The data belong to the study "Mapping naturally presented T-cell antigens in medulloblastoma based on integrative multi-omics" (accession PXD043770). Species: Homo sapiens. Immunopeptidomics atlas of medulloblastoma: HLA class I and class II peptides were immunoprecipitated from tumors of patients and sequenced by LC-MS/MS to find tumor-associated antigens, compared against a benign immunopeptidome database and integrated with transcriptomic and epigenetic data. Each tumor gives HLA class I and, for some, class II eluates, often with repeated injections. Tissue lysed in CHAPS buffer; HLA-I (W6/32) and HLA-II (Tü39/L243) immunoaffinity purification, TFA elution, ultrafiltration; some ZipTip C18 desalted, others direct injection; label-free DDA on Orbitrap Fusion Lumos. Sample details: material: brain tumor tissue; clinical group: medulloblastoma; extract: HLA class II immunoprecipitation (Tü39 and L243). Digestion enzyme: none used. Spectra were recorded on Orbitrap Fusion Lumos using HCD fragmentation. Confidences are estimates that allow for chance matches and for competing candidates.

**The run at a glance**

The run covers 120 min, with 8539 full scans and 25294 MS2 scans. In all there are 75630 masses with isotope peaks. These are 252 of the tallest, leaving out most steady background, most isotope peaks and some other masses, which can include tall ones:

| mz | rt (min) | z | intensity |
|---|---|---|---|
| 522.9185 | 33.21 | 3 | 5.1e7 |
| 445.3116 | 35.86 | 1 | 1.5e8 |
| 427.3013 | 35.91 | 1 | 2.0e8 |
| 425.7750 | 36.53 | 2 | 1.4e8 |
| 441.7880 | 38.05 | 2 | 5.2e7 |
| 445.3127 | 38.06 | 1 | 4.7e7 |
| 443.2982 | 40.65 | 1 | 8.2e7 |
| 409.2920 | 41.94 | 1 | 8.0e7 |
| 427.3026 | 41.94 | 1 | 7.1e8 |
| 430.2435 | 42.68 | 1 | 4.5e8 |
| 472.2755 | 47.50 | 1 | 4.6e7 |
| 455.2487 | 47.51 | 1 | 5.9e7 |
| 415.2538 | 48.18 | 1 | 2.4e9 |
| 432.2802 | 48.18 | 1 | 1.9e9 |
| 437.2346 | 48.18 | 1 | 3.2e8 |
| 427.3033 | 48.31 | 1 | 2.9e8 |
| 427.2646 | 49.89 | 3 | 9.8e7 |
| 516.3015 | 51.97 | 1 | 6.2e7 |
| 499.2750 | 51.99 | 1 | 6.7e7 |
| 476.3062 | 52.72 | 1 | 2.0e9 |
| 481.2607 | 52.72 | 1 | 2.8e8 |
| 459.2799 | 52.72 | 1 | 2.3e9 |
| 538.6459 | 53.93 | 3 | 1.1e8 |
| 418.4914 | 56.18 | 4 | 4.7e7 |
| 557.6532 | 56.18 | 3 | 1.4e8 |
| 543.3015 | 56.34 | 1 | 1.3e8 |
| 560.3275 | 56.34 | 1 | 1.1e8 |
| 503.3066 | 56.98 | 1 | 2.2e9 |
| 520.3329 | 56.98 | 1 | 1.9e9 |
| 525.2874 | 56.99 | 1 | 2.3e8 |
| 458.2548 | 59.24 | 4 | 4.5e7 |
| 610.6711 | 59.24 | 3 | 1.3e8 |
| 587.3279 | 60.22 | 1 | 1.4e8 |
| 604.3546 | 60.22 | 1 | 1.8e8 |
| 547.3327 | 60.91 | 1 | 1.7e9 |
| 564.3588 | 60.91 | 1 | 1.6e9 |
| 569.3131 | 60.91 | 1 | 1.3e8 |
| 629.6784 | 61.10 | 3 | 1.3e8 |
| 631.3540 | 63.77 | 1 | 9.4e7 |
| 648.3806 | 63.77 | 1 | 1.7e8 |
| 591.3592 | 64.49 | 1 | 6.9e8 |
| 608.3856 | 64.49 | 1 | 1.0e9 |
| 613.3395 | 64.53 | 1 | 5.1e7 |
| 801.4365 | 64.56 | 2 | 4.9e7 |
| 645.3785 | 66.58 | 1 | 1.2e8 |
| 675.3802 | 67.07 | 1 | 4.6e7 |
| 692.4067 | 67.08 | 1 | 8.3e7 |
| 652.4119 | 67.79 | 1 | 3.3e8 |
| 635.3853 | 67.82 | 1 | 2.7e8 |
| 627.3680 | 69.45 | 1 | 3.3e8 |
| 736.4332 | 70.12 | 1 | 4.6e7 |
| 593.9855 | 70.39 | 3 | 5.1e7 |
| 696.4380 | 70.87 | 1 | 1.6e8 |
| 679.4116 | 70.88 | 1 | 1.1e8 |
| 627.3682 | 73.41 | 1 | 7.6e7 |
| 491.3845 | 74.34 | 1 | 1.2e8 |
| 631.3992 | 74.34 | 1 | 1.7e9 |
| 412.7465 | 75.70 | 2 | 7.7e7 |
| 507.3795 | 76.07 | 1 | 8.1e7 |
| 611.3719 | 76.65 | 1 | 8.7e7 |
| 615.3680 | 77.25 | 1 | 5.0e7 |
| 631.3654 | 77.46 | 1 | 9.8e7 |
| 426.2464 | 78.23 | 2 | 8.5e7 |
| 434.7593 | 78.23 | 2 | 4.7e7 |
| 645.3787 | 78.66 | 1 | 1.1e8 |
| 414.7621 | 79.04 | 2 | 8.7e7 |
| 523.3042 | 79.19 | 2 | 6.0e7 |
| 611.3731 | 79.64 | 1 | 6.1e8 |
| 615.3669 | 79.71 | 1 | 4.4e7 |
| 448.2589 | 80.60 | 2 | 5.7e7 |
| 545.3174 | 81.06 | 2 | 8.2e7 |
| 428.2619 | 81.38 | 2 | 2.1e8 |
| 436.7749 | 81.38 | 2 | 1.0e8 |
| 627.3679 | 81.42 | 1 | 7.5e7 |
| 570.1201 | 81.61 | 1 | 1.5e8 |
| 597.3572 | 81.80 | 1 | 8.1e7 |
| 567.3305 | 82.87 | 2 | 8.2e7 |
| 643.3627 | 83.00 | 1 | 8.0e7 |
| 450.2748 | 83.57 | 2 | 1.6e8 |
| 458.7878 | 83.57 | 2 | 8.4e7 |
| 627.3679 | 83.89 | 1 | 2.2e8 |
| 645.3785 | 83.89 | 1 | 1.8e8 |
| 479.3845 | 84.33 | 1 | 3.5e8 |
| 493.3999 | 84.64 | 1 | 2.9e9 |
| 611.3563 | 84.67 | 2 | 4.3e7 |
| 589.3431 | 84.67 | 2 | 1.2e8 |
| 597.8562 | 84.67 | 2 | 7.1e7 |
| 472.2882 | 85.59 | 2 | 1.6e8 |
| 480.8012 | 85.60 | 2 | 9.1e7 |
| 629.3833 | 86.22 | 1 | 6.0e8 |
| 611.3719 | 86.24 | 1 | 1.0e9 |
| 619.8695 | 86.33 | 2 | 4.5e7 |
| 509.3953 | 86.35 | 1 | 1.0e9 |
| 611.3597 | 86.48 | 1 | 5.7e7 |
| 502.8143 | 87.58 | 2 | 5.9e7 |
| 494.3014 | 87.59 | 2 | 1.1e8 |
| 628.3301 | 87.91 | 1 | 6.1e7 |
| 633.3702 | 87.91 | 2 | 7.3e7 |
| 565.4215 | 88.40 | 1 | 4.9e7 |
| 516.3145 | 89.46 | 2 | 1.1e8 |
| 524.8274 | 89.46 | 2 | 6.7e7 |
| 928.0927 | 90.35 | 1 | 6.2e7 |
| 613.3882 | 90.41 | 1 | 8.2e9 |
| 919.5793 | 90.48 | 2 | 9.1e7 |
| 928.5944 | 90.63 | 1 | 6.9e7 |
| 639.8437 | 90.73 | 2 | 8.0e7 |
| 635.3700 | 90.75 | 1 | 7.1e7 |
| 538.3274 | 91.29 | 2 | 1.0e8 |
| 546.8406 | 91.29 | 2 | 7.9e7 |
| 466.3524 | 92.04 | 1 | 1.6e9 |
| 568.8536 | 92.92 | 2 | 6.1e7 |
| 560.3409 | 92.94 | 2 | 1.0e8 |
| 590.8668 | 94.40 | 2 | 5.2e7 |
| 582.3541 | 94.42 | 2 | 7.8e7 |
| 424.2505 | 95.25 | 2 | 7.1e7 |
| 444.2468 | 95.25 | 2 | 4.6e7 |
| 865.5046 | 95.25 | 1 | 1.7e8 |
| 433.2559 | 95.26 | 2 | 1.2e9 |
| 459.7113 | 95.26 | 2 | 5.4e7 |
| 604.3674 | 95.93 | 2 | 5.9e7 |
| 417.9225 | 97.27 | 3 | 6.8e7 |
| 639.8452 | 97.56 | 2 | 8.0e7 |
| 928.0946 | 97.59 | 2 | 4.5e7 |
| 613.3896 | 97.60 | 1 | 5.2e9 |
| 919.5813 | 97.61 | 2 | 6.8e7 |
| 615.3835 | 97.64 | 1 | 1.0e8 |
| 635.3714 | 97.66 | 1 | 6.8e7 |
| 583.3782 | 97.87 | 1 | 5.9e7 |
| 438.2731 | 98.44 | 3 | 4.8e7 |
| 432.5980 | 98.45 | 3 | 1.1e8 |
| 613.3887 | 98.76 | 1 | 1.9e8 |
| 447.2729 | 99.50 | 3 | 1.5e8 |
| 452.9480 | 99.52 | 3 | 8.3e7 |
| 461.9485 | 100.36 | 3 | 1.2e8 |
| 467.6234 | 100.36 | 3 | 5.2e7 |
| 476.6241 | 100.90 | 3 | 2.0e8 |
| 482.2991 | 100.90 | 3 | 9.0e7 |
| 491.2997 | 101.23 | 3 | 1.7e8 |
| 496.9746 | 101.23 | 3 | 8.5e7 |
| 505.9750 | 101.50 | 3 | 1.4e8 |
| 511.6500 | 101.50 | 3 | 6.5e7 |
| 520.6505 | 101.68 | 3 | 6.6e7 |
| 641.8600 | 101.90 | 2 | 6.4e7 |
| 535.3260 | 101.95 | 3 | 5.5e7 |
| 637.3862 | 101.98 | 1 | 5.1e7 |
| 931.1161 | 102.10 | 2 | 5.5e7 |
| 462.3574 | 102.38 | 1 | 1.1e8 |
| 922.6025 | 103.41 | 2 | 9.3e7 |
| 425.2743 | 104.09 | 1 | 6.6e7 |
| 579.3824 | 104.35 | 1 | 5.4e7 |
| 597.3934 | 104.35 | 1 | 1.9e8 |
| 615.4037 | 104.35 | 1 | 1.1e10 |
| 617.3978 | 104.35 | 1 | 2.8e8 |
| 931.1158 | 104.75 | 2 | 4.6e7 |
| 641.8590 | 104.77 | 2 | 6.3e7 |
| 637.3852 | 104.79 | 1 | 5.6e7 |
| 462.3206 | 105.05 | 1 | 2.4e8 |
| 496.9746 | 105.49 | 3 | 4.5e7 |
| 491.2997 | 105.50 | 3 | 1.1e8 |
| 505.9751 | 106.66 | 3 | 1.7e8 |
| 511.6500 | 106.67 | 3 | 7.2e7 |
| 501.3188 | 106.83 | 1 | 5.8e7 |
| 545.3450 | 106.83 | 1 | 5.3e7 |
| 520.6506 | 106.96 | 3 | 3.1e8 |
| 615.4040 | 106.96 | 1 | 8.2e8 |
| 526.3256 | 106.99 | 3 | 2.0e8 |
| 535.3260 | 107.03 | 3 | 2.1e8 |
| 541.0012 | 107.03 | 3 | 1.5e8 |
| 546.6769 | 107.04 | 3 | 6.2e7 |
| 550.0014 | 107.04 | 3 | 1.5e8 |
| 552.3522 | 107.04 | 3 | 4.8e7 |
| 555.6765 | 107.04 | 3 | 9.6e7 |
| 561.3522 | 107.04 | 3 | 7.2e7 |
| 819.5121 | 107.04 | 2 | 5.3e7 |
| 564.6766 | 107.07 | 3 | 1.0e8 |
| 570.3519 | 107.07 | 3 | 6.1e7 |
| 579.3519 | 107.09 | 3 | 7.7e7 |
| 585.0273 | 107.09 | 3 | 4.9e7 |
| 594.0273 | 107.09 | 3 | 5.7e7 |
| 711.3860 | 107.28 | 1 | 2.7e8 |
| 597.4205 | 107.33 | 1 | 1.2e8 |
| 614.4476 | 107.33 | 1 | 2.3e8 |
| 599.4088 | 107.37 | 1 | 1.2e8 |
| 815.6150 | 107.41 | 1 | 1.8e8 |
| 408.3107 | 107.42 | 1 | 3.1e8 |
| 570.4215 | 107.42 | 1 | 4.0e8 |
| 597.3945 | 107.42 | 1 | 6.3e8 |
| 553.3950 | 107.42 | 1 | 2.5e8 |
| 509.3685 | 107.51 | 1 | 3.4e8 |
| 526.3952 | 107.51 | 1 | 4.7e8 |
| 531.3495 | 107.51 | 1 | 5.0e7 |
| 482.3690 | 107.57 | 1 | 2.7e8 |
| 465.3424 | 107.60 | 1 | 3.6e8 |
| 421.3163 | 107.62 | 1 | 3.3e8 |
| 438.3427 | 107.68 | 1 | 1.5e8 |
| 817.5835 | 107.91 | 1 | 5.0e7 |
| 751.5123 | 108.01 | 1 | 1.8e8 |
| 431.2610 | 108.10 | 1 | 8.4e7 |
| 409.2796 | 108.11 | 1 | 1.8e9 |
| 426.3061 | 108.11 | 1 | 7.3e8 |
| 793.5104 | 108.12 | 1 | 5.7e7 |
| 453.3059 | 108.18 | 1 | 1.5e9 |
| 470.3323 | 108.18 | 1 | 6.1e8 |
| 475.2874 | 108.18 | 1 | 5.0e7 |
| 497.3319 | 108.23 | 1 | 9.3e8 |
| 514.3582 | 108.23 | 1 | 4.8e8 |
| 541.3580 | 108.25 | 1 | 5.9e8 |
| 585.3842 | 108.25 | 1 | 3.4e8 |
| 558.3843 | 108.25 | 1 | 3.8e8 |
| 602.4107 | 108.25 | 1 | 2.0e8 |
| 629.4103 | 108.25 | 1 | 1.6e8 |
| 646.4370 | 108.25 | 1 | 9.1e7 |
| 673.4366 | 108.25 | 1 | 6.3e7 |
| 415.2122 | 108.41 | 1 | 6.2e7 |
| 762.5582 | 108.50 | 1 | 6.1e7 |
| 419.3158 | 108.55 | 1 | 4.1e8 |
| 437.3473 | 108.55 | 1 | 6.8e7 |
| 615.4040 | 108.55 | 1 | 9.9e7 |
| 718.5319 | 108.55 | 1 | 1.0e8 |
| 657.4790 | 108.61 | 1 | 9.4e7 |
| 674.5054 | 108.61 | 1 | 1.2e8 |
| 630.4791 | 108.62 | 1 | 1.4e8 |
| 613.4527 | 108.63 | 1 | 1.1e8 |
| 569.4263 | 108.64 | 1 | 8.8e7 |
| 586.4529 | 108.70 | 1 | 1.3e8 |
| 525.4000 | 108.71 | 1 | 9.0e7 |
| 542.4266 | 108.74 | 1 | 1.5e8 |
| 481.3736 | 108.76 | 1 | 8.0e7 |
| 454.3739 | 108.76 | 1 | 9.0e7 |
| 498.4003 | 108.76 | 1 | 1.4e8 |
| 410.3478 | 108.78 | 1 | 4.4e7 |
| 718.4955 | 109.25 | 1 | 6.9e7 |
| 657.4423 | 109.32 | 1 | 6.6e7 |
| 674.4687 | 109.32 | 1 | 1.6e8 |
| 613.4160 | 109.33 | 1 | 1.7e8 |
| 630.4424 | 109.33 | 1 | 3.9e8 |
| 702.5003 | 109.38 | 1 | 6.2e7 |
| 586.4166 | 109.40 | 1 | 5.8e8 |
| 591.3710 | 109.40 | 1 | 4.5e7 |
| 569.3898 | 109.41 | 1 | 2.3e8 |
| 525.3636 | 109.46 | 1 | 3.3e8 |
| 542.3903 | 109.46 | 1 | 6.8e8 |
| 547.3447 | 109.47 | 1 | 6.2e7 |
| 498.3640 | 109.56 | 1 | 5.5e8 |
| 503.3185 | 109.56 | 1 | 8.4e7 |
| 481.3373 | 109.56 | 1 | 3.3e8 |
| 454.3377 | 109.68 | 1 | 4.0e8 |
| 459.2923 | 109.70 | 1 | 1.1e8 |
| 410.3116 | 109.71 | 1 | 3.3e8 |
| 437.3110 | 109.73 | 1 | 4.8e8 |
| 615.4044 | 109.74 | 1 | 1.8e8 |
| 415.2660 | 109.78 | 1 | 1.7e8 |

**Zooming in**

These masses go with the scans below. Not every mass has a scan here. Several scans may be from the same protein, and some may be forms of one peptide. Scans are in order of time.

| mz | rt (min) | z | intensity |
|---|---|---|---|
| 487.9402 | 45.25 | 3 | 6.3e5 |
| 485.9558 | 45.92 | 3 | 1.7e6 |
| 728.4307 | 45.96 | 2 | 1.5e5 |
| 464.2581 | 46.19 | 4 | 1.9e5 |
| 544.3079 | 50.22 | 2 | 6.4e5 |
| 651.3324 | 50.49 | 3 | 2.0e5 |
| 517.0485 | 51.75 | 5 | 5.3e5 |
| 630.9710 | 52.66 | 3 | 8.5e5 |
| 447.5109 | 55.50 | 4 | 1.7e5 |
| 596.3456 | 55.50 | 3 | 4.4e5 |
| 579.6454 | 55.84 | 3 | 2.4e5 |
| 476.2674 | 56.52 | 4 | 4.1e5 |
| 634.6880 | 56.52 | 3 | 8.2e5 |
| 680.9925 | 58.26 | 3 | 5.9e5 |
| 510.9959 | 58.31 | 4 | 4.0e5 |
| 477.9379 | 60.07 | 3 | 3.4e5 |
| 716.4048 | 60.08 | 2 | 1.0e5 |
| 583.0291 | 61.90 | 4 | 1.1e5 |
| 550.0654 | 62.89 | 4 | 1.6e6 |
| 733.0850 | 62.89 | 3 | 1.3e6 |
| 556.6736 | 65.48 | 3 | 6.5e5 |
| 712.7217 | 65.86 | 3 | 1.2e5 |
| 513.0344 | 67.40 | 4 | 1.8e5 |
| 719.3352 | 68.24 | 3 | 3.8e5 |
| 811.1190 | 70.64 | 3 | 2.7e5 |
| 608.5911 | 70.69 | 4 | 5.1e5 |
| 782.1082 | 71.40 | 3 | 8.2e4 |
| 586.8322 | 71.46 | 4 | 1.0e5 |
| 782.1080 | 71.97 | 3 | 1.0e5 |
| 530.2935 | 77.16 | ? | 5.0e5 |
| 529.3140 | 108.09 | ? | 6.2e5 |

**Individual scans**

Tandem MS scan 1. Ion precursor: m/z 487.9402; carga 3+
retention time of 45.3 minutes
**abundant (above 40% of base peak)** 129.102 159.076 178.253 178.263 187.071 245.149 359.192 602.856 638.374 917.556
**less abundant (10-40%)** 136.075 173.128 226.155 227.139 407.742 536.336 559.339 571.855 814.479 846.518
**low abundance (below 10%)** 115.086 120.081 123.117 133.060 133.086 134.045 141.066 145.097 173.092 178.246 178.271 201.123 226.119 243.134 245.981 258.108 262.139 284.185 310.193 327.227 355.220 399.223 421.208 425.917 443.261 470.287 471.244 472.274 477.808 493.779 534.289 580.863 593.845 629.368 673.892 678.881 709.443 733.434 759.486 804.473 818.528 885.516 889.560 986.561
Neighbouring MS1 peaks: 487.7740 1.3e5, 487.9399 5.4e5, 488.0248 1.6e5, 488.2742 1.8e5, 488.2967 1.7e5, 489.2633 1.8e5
Candidate: DAASYVRKVIPKD 99%
From: cAMP-dependent protein kinase type I-alpha regulatory subunit (PRKAR1A, P10644)
Annotation: a(2) at 159.076, y(11) 2+ at 638.374, y(10) 2+ at 602.856, y(3) at 359.192, b(2) at 187.071, internal-PK at 226.155, Imm-Y at 136.075, y(9) 2+ at 559.339, y(2) at 262.139, b(3) at 258.108, y(4) at 472.274, y(11)-H2O 2+ at 629.368, y(12) 2+ at 673.892, y(8) 2+ at 477.808, y(11) 3+ at 425.917, y(10)-H2O 2+ at 593.845, internal-ASYV at 421.208, y(1) at 134.045

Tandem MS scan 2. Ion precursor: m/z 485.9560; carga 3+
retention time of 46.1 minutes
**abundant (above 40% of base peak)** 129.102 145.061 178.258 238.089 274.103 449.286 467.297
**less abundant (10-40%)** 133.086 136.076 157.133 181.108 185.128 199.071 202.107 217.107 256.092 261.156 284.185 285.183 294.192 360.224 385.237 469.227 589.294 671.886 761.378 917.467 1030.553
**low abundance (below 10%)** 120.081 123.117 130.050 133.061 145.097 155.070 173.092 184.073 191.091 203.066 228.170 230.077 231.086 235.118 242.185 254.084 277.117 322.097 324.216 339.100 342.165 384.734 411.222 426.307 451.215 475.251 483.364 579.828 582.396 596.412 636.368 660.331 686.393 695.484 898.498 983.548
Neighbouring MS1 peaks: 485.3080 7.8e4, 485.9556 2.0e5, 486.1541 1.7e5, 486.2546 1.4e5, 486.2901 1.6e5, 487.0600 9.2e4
Candidate: IALKLGVTANDVKN 99%
From: Malate dehydrogenase, cytoplasmic (MDH1, P40925)
Annotation: a(2) at 157.133, b(2) at 185.128, y(2) at 261.156, y(5) at 589.294, y(9) at 917.467, y(10) at 1030.553, y(7) at 761.378, y(3) at 360.224, y(13) 2+ at 671.886, y(11) 2+ at 579.828, y(6) at 660.331, y(12) 2+ at 636.368, b(7) at 695.484, b(4) at 426.307, y(4) at 475.251, y(1) at 133.061, b(6) at 596.412

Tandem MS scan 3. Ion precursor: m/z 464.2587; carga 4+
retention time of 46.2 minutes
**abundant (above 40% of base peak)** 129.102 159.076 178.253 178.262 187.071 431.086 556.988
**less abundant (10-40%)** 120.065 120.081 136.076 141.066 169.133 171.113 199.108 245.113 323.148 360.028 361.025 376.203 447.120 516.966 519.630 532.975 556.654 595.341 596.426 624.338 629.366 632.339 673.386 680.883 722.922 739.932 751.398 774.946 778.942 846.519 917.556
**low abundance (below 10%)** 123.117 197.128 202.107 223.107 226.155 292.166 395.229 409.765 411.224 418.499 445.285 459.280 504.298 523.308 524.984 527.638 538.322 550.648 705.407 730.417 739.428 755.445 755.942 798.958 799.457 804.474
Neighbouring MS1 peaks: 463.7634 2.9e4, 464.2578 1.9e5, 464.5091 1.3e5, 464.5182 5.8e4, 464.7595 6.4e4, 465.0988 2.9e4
Compared with scan 1, the neutral mass is about 392.21 Da heavier. Recurring here: scan 1's b(2). Moved by the same mass, divided by the ion's charge: scan 1's y(3) to 751.398 (y(6) here), y(9) 2+ to 755.445 (y(12) 2+ here), y(10) 2+ to 798.958 (y(13) 2+ here), y(11) 3+ to 556.654 (y(14) 3+ here).
Candidate: DAASYVRKVIPKDYKT 90%
From: cAMP-dependent protein kinase type I-alpha regulatory subunit (PRKAR1A, P10644)
Annotation: a(2) at 159.076, y(14) 3+ isotope at 556.988, b(2) at 187.071, y(6) at 751.398, y(14) 3+ at 556.654, internal-PKDYK at 632.339, y(13) 3+ at 532.975, Imm-Y at 136.076, y(1) at 120.065, y(6) 2+ at 376.203, y(13) 2+ isotope at 799.457, y(12) 2+ isotope at 755.942, y(13) 2+ at 798.958, y(12) 2+ at 755.445, y(3) at 411.224

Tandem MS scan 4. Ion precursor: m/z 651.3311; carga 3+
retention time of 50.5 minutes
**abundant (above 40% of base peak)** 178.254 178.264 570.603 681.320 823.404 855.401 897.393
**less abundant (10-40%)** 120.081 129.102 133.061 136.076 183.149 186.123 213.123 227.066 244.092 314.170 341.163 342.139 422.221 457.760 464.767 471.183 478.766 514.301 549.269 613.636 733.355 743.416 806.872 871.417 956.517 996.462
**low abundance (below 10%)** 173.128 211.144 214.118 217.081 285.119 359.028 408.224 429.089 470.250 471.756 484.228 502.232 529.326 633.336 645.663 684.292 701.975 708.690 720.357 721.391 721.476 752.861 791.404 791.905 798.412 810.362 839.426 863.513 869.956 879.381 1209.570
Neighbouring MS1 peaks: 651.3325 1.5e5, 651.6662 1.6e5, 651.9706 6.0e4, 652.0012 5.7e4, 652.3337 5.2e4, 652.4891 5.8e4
Candidate: LPM[+15.9949]GSIKNVVSEPIEGHE 99%
From: Ubiquitin domain-containing protein UBFD1 (UBFD1, O14562)
Annotation: y(6) at 681.320, y(8) at 897.393, y(9) at 996.462, y(17) 3+ at 613.636, y(6) 2+ at 341.163, y(3) at 342.139, y(4) at 471.183, a(2) at 183.149, b(9) 2+ at 478.766, b(7) at 743.416, y(16) 2+ at 871.417, b(9) at 956.517, y(2) at 285.119, y(7) at 810.362, y(16)-CH4SO 2+ at 839.426, b(2) at 211.144, b(5) at 502.232, b(9)-NH3 2+ at 470.250, y(11) at 1209.570, y(8)-H2O at 879.381

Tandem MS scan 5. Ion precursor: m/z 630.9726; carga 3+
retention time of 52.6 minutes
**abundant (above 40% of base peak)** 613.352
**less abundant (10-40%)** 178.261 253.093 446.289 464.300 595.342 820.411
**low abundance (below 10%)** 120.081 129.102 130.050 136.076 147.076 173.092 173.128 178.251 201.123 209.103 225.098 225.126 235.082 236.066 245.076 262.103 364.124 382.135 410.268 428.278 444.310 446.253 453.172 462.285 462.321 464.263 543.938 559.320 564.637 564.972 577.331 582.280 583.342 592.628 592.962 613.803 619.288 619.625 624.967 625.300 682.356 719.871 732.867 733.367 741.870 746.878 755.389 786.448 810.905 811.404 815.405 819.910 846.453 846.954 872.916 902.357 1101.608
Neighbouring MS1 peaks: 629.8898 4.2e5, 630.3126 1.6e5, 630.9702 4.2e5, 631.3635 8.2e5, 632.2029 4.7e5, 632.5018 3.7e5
Candidate: DHEAFLGREVAKEFDQ 90%
From: Reticulocalbin-3 (RCN3, Q96D15)
Annotation: b(2) at 253.093, y(14) 2+ isotope at 820.411, y(14) 2+ at 819.910, precursor-NH3 3+ at 625.300, y(13) 2+ at 755.389, y(1) at 147.076, b(3) at 382.135, Imm-F at 120.081, precursor-H2O 3+ at 624.967, y(15) 3+ isotope at 592.962, a(2) at 225.098, y(15) 3+ at 592.628, y(2) at 262.103, y(13)-NH3 2+ at 746.878, y(1)-NH3 at 130.050, b(13) 2+ at 741.870, y(12) 2+ at 719.871, b(14) 2+ at 815.405, b(15) 2+ at 872.916, b(4) at 453.172, y(14)-H2O 2+ isotope at 811.404, b(13)-H2O 2+ isotope at 733.367, y(14)-H2O 2+ at 810.905, b(3)-H2O at 364.124, b(2)-H2O at 235.082, b(13)-H2O 2+ at 732.867, y(2)-NH3 at 245.076

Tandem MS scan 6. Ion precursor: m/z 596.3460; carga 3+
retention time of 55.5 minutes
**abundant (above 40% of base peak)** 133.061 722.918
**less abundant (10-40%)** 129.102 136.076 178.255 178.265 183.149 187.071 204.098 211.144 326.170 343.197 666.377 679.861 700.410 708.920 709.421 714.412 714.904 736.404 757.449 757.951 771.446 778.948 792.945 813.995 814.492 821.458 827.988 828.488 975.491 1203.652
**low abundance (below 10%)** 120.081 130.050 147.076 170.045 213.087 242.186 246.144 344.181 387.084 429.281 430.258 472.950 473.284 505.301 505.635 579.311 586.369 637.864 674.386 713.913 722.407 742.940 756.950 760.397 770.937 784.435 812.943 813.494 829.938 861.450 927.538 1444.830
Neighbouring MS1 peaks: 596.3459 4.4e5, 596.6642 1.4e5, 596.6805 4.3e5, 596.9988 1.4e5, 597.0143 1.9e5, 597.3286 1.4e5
Candidate: IKNKTWKFVEGLPIN 99%
From: Malate dehydrogenase, cytoplasmic (MDH1, P40925)
Annotation: y(1) at 133.061, b(12) 2+ at 722.918, b(6) at 771.446, b(14) 2+ isotope at 828.488, y(3) at 343.197, b(14) 2+ at 827.988, b(11) 2+ at 666.377, y(3)-NH3 at 326.170, b(12)-H2O 2+ isotope at 714.412, b(12)-H2O 2+ at 713.913, b(2) at 242.186, Imm-F at 120.081, b(12) at 1444.830, y(2) at 246.144, b(10) 2+ at 637.864
Likely also present: IERPTYTNLNRLIGQ [z=3] - y(1) at 147.076, y(2) at 204.098, y(5) at 586.369, y(6) at 700.410, b(6) at 760.397, y(7) at 813.494, b(7) at 861.450, y(8) at 927.538, b(8) at 975.491

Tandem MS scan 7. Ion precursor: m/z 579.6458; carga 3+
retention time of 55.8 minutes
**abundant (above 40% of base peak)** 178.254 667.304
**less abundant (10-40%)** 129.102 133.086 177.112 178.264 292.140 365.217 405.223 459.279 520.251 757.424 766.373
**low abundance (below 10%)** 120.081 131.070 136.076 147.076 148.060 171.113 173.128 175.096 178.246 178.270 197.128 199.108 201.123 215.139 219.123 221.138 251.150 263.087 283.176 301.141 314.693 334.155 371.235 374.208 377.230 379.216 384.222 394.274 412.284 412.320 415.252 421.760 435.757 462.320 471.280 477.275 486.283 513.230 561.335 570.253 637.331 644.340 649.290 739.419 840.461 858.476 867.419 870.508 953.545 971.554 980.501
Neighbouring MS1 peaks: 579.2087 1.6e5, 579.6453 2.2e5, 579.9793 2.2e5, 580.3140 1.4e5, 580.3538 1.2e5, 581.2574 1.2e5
Candidate: TPGKPYILTVPGHLDE 99%
From: Complement C4-A (C4A, P0C0L4) (or a close relative)
Annotation: y(6) at 667.304, b(7) at 757.424, internal-PGHL at 405.223, y(7) at 766.373, internal-PGHLD at 520.251, internal-PGH at 292.140, y(8) at 867.419, y(6) 2+ at 334.155, b(9) at 971.554, b(9)-H2O at 953.545, b(9)-H2O 2+ at 477.275, y(4) at 513.230, internal-PGK at 283.176, b(6) at 644.340, internal-TV-CO at 173.128, Imm-Y at 136.076, a(2) at 171.113, b(8) at 870.508, y(9) at 980.501, y(6)-H2O at 649.290, y(5) at 570.253, b(2) at 199.108, b(4) at 384.222, b(7)-H2O at 739.419, internal-TV at 201.123, internal-VP at 197.128, y(1) at 148.060, b(8) 2+ at 435.757, b(7) 2+ at 379.216, internal-LT at 215.139, b(9) 2+ at 486.283, internal-HL at 251.150, y(2) at 263.087, internal-PYI at 374.208

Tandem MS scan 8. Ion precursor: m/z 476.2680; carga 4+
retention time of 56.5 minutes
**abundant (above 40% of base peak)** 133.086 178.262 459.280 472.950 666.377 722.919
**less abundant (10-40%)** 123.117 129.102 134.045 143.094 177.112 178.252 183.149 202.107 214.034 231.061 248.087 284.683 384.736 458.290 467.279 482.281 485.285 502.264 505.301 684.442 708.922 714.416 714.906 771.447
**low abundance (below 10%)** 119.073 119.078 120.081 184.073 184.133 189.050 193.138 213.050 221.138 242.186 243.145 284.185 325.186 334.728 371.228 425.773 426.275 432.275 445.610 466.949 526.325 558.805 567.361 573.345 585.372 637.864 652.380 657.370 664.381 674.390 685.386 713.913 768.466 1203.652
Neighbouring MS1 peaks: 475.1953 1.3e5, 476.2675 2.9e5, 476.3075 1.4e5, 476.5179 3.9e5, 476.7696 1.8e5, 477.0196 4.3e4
Relative to scan 6, this peptide measures about 115.03 Da heavier. Recurring here: scan 6's b(2), b(6), b(10) 2+, b(11) 2+ and b(12) 2+. Moved by the same mass: that scan's y(1) to 248.087 (y(2) here).
Candidate: IKNKTWKFVEGLPIND 99%
From: Malate dehydrogenase, cytoplasmic (MDH1, P40925)
Annotation: b(12) 2+ at 722.919, b(11) 2+ at 666.377, y(1) at 134.045, y(2) at 248.087, y(2)-NH3 at 231.061, b(12) 3+ at 482.281, b(6) at 771.447, b(12)-H2O 2+ isotope at 714.416, b(2) at 242.186, b(5)-H2O 2+ at 284.185, b(12)-H2O 2+ at 713.913, b(5) at 585.372, internal-PIN at 325.186, b(5)-H2O at 567.361, b(9) 2+ at 573.345, b(10) 2+ at 637.864, b(11)-H2O 2+ at 657.370, Imm-F at 120.081

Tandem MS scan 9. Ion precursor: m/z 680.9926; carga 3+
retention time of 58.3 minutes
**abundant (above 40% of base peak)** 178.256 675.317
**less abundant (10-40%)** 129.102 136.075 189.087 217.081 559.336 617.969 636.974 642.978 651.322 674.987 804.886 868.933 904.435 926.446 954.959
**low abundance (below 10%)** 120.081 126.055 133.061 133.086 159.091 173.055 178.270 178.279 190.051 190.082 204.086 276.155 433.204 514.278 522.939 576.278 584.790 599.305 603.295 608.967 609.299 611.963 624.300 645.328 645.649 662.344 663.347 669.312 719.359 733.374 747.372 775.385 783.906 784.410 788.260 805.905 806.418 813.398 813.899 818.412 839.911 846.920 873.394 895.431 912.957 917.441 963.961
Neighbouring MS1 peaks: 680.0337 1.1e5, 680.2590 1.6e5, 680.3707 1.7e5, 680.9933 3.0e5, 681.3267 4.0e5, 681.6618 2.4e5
Candidate: SEEEIREAFRVFDKDGN 99%
From: Calmodulin-1 (CALM1, P0DP23)
Annotation: precursor-NH3 3+ at 675.317, b(13) 2+ at 804.886, precursor-H2O 3+ at 674.987, b(15) 2+ at 926.446, b(14) 2+ at 868.933, y(15)-NH3 2+ at 904.435, b(2) at 217.081, b(16) 2+ at 954.959, a(2) at 189.087, y(15) 3+ isotope at 609.299, y(1) at 133.061, Imm-F at 120.081, y(15) 3+ at 608.967, b(10) 2+ at 624.300, y(2)-NH3 at 173.055, y(2) at 190.082, b(12) 2+ at 747.372, y(10) 2+ at 584.790, y(14)-NH3 2+ at 839.911, b(7) at 873.394, y(4) at 433.204, y(13) 2+ isotope at 784.410, b(15)-H2O 2+ at 917.441, y(10)-NH3 2+ at 576.278, y(13) 2+ at 783.906, y(13)-NH3 2+ at 775.385

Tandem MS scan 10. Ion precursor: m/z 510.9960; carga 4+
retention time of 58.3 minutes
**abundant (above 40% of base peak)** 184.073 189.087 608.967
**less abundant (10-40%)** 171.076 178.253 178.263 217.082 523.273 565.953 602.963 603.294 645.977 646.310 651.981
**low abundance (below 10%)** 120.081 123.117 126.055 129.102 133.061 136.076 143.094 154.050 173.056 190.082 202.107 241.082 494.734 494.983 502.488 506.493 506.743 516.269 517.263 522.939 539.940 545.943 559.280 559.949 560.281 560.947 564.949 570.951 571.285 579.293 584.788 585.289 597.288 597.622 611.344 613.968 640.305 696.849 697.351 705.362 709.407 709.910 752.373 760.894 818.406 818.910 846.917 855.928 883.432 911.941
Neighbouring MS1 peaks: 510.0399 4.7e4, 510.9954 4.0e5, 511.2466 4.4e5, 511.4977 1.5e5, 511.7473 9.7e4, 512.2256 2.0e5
Same neutral mass as scan 9, in a different charge state and at about the same time. The peaks in common include that scan's b(2), y(1), y(2), y(10) 2+ and y(15) 3+.
Candidate: SEEEIREAFRVFDKDGN 90%
From: Calmodulin-1 (CALM1, P0DP23)
Annotation: y(15) 3+ at 608.967, a(2) at 189.087, y(16) 3+ at 651.981, b(2) at 217.082, y(14) 3+ at 565.953, y(13) 3+ isotope at 523.273, y(13) 3+ at 522.939, y(11)-H2O 2+ at 640.305, y(1) at 133.061, Imm-F at 120.081, y(2)-NH3 at 173.056, y(10) 2+ isotope at 585.289, y(10) 2+ at 584.788, y(2) at 190.082, precursor-H2O 4+ at 506.493, precursor-NH3 4+ at 506.743

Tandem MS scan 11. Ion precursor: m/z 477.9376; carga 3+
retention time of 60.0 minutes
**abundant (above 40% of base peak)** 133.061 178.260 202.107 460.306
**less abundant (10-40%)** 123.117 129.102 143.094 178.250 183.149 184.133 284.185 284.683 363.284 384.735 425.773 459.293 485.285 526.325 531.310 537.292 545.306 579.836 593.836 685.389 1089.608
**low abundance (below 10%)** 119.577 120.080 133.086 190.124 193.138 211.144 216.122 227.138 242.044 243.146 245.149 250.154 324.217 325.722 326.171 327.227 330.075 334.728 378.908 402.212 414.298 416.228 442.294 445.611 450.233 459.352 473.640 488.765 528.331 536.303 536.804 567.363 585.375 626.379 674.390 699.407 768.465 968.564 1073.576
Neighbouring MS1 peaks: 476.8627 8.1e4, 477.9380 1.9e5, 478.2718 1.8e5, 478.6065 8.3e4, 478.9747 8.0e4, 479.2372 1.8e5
Compared with scan 6, this peptide measures about 355.23 Da lighter. Recurring here: that scan's y(1). Shifted by that mass, divided by the ion's charge: scan 6's b(6) to 416.228 (b(3) here), b(11) 2+ to 488.765 (b(8) 2+ here), b(12) to 1089.608 (b(9) here), b(12) 2+ to 545.306 (b(9) 2+ here).
Candidate: KTWKFVEGLPIN 90%
From: Malate dehydrogenase, cytoplasmic (MDH1, P40925)
Annotation: y(1) at 133.061, b(9) at 1089.608, b(10) 2+ at 593.836, b(9) 2+ at 545.306, Imm-F at 120.080, b(3) at 416.228, b(8) 2+ at 488.765, b(9)-H2O 2+ isotope at 536.804, b(9)-H2O 2+ at 536.303, y(3)-NH3 at 326.171

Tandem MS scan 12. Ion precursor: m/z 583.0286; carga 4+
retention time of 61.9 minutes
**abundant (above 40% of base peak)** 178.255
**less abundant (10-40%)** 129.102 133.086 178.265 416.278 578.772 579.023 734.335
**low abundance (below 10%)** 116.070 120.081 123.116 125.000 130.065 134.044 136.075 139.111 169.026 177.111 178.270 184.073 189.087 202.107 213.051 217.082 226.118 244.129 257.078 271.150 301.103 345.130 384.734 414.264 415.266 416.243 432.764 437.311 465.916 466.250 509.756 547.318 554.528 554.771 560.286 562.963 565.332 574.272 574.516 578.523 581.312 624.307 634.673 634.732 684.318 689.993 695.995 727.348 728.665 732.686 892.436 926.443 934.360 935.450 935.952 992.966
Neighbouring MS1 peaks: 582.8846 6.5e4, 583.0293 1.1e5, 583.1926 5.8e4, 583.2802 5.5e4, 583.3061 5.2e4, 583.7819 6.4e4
Candidate: KDTDSEEEIREAFRVFDKD 90%
From: Calmodulin-1 (CALM1, P0DP23)
Annotation: precursor-NH3 4+ isotope at 579.023, precursor-NH3 4+ at 578.772, y(18) 3+ at 734.335, b(17) 3+ at 689.993, y(17) 3+ at 695.995, y(16) 2+ at 992.966, Imm-F at 120.081, precursor-H2O 4+ at 578.523, b(18) 3+ at 732.686, y(15) 2+ isotope at 935.952, y(3) 2+ at 189.087, y(1) at 134.044, b(2) at 244.129, y(15) 2+ at 935.450, y(11) 3+ isotope at 466.250, y(15)-H2O 2+ at 926.443, y(11) 3+ at 465.916, b(2)-H2O at 226.118, y(9)-H2O 2+ at 554.771, b(8) at 934.360

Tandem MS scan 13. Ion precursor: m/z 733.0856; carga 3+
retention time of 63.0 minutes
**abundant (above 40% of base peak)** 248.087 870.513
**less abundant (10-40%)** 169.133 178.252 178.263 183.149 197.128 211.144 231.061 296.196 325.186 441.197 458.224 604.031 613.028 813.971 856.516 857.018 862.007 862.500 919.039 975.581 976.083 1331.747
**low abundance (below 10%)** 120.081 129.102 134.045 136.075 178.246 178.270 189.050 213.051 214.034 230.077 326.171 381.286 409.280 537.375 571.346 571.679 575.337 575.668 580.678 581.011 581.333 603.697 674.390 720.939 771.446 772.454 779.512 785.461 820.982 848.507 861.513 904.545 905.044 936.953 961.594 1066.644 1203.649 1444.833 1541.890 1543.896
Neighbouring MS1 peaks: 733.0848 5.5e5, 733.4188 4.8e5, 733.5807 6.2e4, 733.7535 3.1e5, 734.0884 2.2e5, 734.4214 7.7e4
Relative to scan 8, this peptide measures about 295.19 Da heavier. Recurring here: that scan's y(1) and y(2). Moved by the same mass, divided by the ion's charge: scan 8's b(2) to 537.375 (b(5) here), b(6) to 1066.644 (b(9) here), b(9) 2+ to 720.939 (b(12) 2+ here), b(10) 2+ to 785.461 (b(13) 2+ here), b(11) 2+ to 813.971 (b(14) 2+ here).
Candidate: PVVIKNKTWKFVEGLPIND 99%
From: Malate dehydrogenase, cytoplasmic (MDH1, P40925)
Annotation: b(15) 2+ at 870.513, y(2) at 248.087, y(4) at 458.224, b(3) at 296.196, b(2) at 197.128, y(4)-NH3 at 441.197, b(17) 2+ isotope at 976.083, y(2)-NH3 at 231.061, internal-LP-CO at 183.149, a(2) at 169.133, b(17) 2+ at 975.581, internal-PIN at 325.186, internal-LP at 211.144, b(16) 2+ at 919.039, b(14) 2+ at 813.971, b(15)-NH3 2+ at 862.007, b(4) at 409.280, b(15)-H2O 2+ at 861.513, b(13) 2+ at 785.461, b(12) 2+ at 720.939, y(2)-H2O at 230.077, a(4) at 381.286, b(9) at 1066.644, Imm-F at 120.081, b(5) at 537.375, b(7) at 779.512, y(1) at 134.045

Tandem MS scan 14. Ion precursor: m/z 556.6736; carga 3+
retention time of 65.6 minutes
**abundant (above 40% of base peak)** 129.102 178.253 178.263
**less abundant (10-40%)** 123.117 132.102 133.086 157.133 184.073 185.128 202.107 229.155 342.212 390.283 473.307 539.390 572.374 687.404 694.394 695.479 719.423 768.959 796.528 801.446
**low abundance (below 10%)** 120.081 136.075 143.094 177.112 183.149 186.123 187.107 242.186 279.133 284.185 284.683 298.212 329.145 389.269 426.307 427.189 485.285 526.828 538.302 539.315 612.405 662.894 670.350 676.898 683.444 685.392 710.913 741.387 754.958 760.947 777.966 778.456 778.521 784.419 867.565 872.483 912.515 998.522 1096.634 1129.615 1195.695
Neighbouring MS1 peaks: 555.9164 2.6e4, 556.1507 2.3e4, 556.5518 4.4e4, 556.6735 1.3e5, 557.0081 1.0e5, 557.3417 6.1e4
Against scan 2, this peptide measures about 212.15 Da heavier. The peaks in common include that scan's b(2), b(4) and b(7). Moved by the same mass: scan 2's y(2) to 473.307 (y(4) here), y(3) to 572.374 (y(5) here), y(4) to 687.404 (y(6) here), y(5) to 801.446 (y(7) here), y(6) to 872.483 (y(8) here).
Candidate: IALKLGVTANDVKNVI 99%
From: Malate dehydrogenase, cytoplasmic (MDH1, P40925)
Annotation: b(14) 2+ at 719.423, y(1) at 132.102, b(2) at 185.128, a(2) at 157.133, b(7) at 695.479, y(7) at 801.446, y(4) at 473.307, b(8) at 796.528, y(5) at 572.374, b(15) 2+ at 768.959, b(5) at 539.390, internal-VKN at 342.212, y(6) at 687.404, y(15) 2+ at 777.966, b(12) at 1195.695, y(13)-H2O 2+ at 676.898, b(8)-H2O at 778.521, b(11) at 1096.634, y(8) at 872.483, internal-NDV at 329.145, b(4) at 426.307, y(7)-NH3 at 784.419, b(14)-NH3 2+ at 710.913, b(9) at 867.565, y(11) at 1129.615, b(3) at 298.212

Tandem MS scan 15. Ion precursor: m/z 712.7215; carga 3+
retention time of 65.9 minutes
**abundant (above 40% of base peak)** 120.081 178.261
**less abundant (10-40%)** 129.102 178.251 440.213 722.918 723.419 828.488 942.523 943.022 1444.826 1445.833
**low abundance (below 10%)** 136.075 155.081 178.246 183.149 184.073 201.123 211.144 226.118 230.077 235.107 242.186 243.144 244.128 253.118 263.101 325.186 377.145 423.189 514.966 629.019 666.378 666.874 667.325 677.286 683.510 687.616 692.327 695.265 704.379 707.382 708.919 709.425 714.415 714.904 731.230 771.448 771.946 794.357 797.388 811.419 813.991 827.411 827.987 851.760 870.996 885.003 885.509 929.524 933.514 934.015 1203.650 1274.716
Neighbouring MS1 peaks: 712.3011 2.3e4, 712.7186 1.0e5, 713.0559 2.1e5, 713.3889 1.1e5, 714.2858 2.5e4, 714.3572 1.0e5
Compared with scan 8, this peptide measures about 234.10 Da heavier. The peaks in common include scan 8's b(2), b(6), b(11) 2+ and b(12) 2+.
Candidate: IKNKTWKFVEGLPINDFS 90%
From: Malate dehydrogenase, cytoplasmic (MDH1, P40925)
Annotation: Imm-F at 120.081, b(12) 2+ isotope at 723.419, b(16) 2+ isotope at 943.022, internal-PIND at 440.213, b(12) 2+ at 722.918, b(16) 2+ at 942.523, b(14) 2+ isotope at 828.488, b(12) isotope at 1445.833, b(12) at 1444.826, b(14) 2+ at 827.987, internal-PIN at 325.186, y(2)-H2O at 235.107, b(6) at 771.448, y(2) at 253.118, b(15) 2+ isotope at 885.509, y(6) at 692.327, b(16)-NH3 2+ at 934.015, b(15) 2+ at 885.003, b(10) at 1274.716, b(2) at 242.186, b(16)-H2O 2+ at 933.514, b(11) 2+ at 666.378, internal-NDF at 377.145

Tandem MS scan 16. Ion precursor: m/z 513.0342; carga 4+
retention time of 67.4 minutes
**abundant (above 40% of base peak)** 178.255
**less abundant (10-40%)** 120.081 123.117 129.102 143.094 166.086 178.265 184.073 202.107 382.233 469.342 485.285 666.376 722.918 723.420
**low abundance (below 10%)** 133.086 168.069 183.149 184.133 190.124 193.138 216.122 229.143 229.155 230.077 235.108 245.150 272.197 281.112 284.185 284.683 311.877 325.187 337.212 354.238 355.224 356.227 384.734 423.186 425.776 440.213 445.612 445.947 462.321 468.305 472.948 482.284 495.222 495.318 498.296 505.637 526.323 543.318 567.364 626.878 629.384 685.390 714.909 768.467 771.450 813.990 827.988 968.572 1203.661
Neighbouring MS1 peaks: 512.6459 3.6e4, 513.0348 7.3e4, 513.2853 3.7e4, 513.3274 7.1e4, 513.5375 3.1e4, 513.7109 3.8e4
Compared with scan 15, this peptide measures about 87.03 Da lighter. The peaks in common include that scan's b(6), b(11) 2+, b(12) 2+ and b(14) 2+. Shifted by that mass: that scan's y(2) to 166.086 (y(1) here).
Candidate: IKNKTWKFVEGLPINDF 90%
From: Malate dehydrogenase, cytoplasmic (MDH1, P40925)
Annotation: b(12) 2+ isotope at 723.420, b(12) 2+ at 722.918, Imm-F at 120.081, y(1) at 166.086, b(11) 2+ at 666.376, y(2) at 281.112, b(5)-H2O 2+ at 284.185, b(14) 2+ at 827.988, b(6) at 771.450, b(5)-H2O at 567.364, b(3) at 356.227, b(12) 3+ at 482.284

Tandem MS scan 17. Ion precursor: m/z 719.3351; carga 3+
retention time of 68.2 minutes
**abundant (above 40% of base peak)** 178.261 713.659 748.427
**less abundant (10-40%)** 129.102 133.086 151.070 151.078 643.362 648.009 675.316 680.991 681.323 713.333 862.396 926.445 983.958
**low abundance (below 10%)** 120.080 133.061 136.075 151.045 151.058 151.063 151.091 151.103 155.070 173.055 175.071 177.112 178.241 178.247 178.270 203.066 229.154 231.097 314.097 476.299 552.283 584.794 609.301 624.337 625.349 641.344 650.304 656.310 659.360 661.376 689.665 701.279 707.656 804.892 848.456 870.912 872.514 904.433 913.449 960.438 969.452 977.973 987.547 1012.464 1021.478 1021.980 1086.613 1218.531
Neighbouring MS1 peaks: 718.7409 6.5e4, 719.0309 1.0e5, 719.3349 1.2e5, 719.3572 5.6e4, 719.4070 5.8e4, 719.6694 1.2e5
Relative to scan 9, this peptide measures about 115.03 Da heavier. The peaks in common include scan 9's y(1) and y(10) 2+. Moved by the same mass, divided by the ion's charge: that scan's b(12) 2+ to 804.892 (b(13) 2+ here), b(13) 2+ to 862.396 (b(14) 2+ here), b(14) 2+ to 926.445 (b(15) 2+ here), b(15) 2+ to 983.958 (b(16) 2+ here), b(16) 2+ to 1012.464 (b(17) 2+ here).
Candidate: DSEEEIREAFRVFDKDGN 90%
From: Calmodulin-1 (CALM1, P0DP23)
Annotation: precursor-NH3 3+ at 713.659, y(17) 3+ isotope at 681.323, y(17) 3+ at 680.991, b(14) 2+ at 862.396, b(15) 2+ at 926.445, b(16) 2+ at 983.958, precursor-H2O 3+ at 713.333, b(17) 2+ at 1012.464, y(1) at 133.061, Imm-F at 120.080, b(13) 2+ at 804.892, a(2) at 175.071, y(15)-NH3 2+ at 904.433, y(2)-NH3 at 173.055, b(3)-H2O at 314.097, b(2) at 203.066, y(10) 2+ at 584.794

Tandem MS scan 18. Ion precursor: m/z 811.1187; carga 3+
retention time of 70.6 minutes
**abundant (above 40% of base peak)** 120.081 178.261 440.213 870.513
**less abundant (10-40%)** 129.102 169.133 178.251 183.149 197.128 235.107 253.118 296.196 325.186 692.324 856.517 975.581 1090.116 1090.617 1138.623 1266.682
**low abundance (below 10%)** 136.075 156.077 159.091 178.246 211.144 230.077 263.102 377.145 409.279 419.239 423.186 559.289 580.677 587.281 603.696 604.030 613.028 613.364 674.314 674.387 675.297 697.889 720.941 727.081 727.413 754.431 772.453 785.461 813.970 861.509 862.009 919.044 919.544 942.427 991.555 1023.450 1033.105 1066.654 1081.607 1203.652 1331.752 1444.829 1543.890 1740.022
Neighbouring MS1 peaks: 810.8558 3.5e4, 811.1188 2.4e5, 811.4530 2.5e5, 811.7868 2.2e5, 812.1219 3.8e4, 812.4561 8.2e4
Compared with scan 13, this peptide measures about 234.10 Da heavier. Recurring here: scan 13's b(3), b(4), b(12) 2+, b(13) 2+, b(14) 2+, b(15) 2+, b(16) 2+ and b(17) 2+. Moved by the same mass: that scan's y(4) to 692.324 (y(6) here).
Candidate: PVVIKNKTWKFVEGLPINDFS 99%
From: Malate dehydrogenase, cytoplasmic (MDH1, P40925)
Annotation: b(15) 2+ at 870.513, Imm-F at 120.081, internal-PIND at 440.213, b(19) 2+ isotope at 1090.617, b(3) at 296.196, b(19) 2+ at 1090.116, b(2) at 197.128, a(2) at 169.133, y(2) at 253.118, y(6) at 692.324, internal-PIN at 325.186, y(2)-H2O at 235.107, internal-LP-CO at 183.149, b(17) 2+ at 975.581, internal-NDF at 377.145, internal-ND at 230.077, internal-LP at 211.144, Imm-W at 159.091, b(15)-NH3 2+ at 862.009, b(16) 2+ isotope at 919.544, b(4) at 409.279, b(19)-NH3 2+ at 1081.607, b(14) 2+ at 813.970, internal-DF at 263.102, b(15)-H2O 2+ at 861.509, b(15) at 1740.022, b(16) 2+ at 919.044, b(13) 2+ at 785.461, y(6)-NH3 at 675.297, b(12) 2+ at 720.941, internal-PINDF at 587.281, y(6)-H2O at 674.314
Likely also present: DLKQFGLTTSIPFR [z=2] - y(3) at 419.239, y(9) at 991.555, y(10) at 1138.623, y(11) at 1266.682

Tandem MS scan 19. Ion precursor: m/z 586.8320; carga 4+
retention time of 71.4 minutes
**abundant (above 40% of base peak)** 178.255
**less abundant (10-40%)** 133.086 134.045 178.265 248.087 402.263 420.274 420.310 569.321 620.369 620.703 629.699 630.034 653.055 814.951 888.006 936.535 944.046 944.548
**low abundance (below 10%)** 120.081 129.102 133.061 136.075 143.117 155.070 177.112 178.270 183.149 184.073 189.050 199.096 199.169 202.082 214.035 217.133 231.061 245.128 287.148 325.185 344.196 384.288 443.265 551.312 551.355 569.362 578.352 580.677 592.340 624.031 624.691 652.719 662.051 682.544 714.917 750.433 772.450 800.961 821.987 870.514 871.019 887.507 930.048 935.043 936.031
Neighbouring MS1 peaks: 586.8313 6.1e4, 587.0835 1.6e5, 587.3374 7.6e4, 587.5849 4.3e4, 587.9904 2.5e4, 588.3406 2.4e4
Against scan 13, the neutral mass is about 147.06 Da heavier. Recurring here: that scan's y(1) and y(2). Moved by the same mass, divided by the ion's charge: that scan's b(2) to 344.196 (b(3) here), b(3) to 443.265 (b(4) here), b(14) 2+ to 887.507 (b(15) 2+ here), b(15) 2+ to 944.046 (b(16) 2+ here).
Candidate: FPVVIKNKTWKFVEGLPIND 90%
From: Malate dehydrogenase, cytoplasmic (MDH1, P40925)
Annotation: b(16) 2+ isotope at 944.548, b(16) 2+ at 944.046, b(16) 3+ isotope at 630.034, b(16) 3+ at 629.699, y(2) at 248.087, y(1) at 134.045, b(15) 2+ isotope at 888.006, Imm-F at 120.081, y(2)-NH3 at 231.061, b(15) 2+ at 887.507, b(17) 3+ at 662.051, b(2) at 245.128, a(2) at 217.133, b(4) at 443.265, b(3) at 344.196, b(16)-H2O 2+ at 935.043

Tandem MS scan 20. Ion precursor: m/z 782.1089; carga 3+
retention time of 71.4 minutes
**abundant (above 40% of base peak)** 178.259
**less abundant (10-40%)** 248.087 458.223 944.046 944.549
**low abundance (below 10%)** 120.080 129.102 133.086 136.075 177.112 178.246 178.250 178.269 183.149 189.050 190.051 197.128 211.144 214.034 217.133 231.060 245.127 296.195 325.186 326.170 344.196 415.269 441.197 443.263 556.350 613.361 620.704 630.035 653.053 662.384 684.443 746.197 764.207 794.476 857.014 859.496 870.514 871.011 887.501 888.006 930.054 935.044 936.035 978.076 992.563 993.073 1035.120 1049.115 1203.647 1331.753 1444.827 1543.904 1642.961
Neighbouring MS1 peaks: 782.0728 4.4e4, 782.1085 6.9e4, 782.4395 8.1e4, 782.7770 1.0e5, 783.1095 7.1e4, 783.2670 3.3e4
Same neutral mass as scan 19, at another charge and at about the same time. The peaks in common include scan 19's b(2), b(3), b(4), b(15) 2+, b(16) 2+ and y(2).
Candidate: FPVVIKNKTWKFVEGLPIND 99%
From: Malate dehydrogenase, cytoplasmic (MDH1, P40925)
Annotation: b(16) 2+ isotope at 944.549, b(16) 2+ at 944.046, y(2) at 248.087, y(4) at 458.223, y(4)-NH3 at 441.197, y(2)-NH3 at 231.060, b(18) 2+ at 1049.115, b(4) at 443.263, internal-PIN at 325.186, Imm-F at 120.080, b(3) at 344.196, b(2) at 245.127, a(2) at 217.133, b(16)-H2O 2+ at 935.044, b(15) 2+ isotope at 888.006, internal-PVV at 296.195, b(17) 2+ isotope at 993.073, b(5) at 556.350, a(4) at 415.269, b(6) at 684.443, b(15) 2+ at 887.501, b(17) 2+ at 992.563, b(13) 2+ at 794.476

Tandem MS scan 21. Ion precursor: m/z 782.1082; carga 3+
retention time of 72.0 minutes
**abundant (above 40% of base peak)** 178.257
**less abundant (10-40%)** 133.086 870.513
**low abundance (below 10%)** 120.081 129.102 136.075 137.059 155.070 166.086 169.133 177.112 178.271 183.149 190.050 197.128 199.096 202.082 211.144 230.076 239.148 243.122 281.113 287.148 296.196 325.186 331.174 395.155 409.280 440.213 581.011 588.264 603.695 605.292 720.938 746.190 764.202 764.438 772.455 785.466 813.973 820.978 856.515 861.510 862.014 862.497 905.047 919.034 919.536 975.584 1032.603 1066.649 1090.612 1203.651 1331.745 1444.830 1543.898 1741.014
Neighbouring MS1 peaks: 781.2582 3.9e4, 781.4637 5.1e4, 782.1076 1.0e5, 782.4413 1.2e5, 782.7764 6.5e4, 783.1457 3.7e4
Compared with scan 18, the neutral mass is about 87.03 Da lighter. Shared peaks include scan 18's b(3), b(4), b(12) 2+, b(13) 2+, b(14) 2+, b(15) 2+, b(16) 2+ and b(17) 2+. Shifted by that mass: that scan's y(2) to 166.086 (y(1) here), y(6) to 605.292 (y(5) here).
Candidate: PVVIKNKTWKFVEGLPINDF 99%
From: Malate dehydrogenase, cytoplasmic (MDH1, P40925)
Annotation: b(15) 2+ at 870.513, b(3) at 296.196, internal-PIND at 440.213, y(5) at 605.292, b(2) at 197.128, Imm-F at 120.081, a(2) at 169.133, y(2) at 281.113, internal-PIN at 325.186, y(5)-NH3 at 588.264, y(1) at 166.086, y(3) at 395.155, b(14) 2+ at 813.973, b(17) 2+ at 975.584, b(15)-H2O 2+ isotope at 862.014, b(16) 2+ isotope at 919.536, b(15)-H2O 2+ at 861.510, b(4) at 409.280, b(16) 2+ at 919.034, b(12) 2+ at 720.938, b(13) 2+ at 785.466, b(18) 2+ at 1032.603, b(9) at 1066.649

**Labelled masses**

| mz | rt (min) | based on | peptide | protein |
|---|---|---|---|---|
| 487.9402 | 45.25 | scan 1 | DAASYVRKVIPKD | PRKAR1A |
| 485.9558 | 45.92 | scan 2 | IALKLGVTANDVKN | MDH1 |
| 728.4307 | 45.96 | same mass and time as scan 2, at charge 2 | IALKLGVTANDVKN | MDH1 |
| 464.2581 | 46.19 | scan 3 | DAASYVRKVIPKDYKT | PRKAR1A |
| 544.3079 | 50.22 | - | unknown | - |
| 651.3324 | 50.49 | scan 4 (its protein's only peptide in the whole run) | LPM[+15.9949]GSIKNVVSEPIEGHE | UBFD1 (rests on one peptide) |
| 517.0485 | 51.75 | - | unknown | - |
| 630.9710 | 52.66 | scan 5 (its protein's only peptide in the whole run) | DHEAFLGREVAKEFDQ | RCN3 (rests on one peptide) |
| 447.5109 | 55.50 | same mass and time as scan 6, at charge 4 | IKNKTWKFVEGLPIN | MDH1 |
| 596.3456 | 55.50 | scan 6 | IKNKTWKFVEGLPIN | MDH1 |
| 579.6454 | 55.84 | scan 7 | TPGKPYILTVPGHLDE | C4A (or a close relative) |
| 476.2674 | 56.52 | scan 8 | IKNKTWKFVEGLPIND | MDH1 |
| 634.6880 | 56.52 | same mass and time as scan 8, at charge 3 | IKNKTWKFVEGLPIND | MDH1 |
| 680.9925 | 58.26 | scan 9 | SEEEIREAFRVFDKDGN | CALM1 |
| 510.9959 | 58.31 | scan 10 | SEEEIREAFRVFDKDGN | CALM1 |
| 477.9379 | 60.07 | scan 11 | KTWKFVEGLPIN | MDH1 |
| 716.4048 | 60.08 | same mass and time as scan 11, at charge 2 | KTWKFVEGLPIN | MDH1 |
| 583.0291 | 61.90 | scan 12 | KDTDSEEEIREAFRVFDKD | CALM1 |
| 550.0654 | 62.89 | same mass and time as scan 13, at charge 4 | PVVIKNKTWKFVEGLPIND | MDH1 |
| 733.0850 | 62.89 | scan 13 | PVVIKNKTWKFVEGLPIND | MDH1 |
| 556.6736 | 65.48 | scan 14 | IALKLGVTANDVKNVI | MDH1 |
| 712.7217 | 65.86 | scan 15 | IKNKTWKFVEGLPINDFS | MDH1 |
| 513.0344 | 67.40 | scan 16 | IKNKTWKFVEGLPINDF | MDH1 |
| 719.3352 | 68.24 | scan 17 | DSEEEIREAFRVFDKDGN | CALM1 |
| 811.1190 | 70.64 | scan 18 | PVVIKNKTWKFVEGLPINDFS | MDH1 |
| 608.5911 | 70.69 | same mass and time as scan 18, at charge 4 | PVVIKNKTWKFVEGLPINDFS | MDH1 |
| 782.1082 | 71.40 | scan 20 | FPVVIKNKTWKFVEGLPIND | MDH1 |
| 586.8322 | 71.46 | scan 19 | FPVVIKNKTWKFVEGLPIND | MDH1 |
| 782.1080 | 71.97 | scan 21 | PVVIKNKTWKFVEGLPINDF | MDH1 |
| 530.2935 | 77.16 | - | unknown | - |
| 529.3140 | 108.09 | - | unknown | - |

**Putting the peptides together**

- Scans 1 and 3: 2 peptides of cAMP-dependent protein kinase type I-alpha regulatory subunit (PRKAR1A, P10644). These scans cover residues 109-124 of its 381 residues.
- Scans 2, 6, 8, 11, 13, 14, 15, 16, 18, 19, 20 and 21: 11 peptides of Malate dehydrogenase, cytoplasmic (MDH1, P40925). These scans cover residues 167-182 and 288-309 of its 334 residues.
- Scans 9, 10, 12 and 17: 3 peptides of Calmodulin-1 (CALM1, P0DP23). These scans cover residues 78-98 of its 149 residues.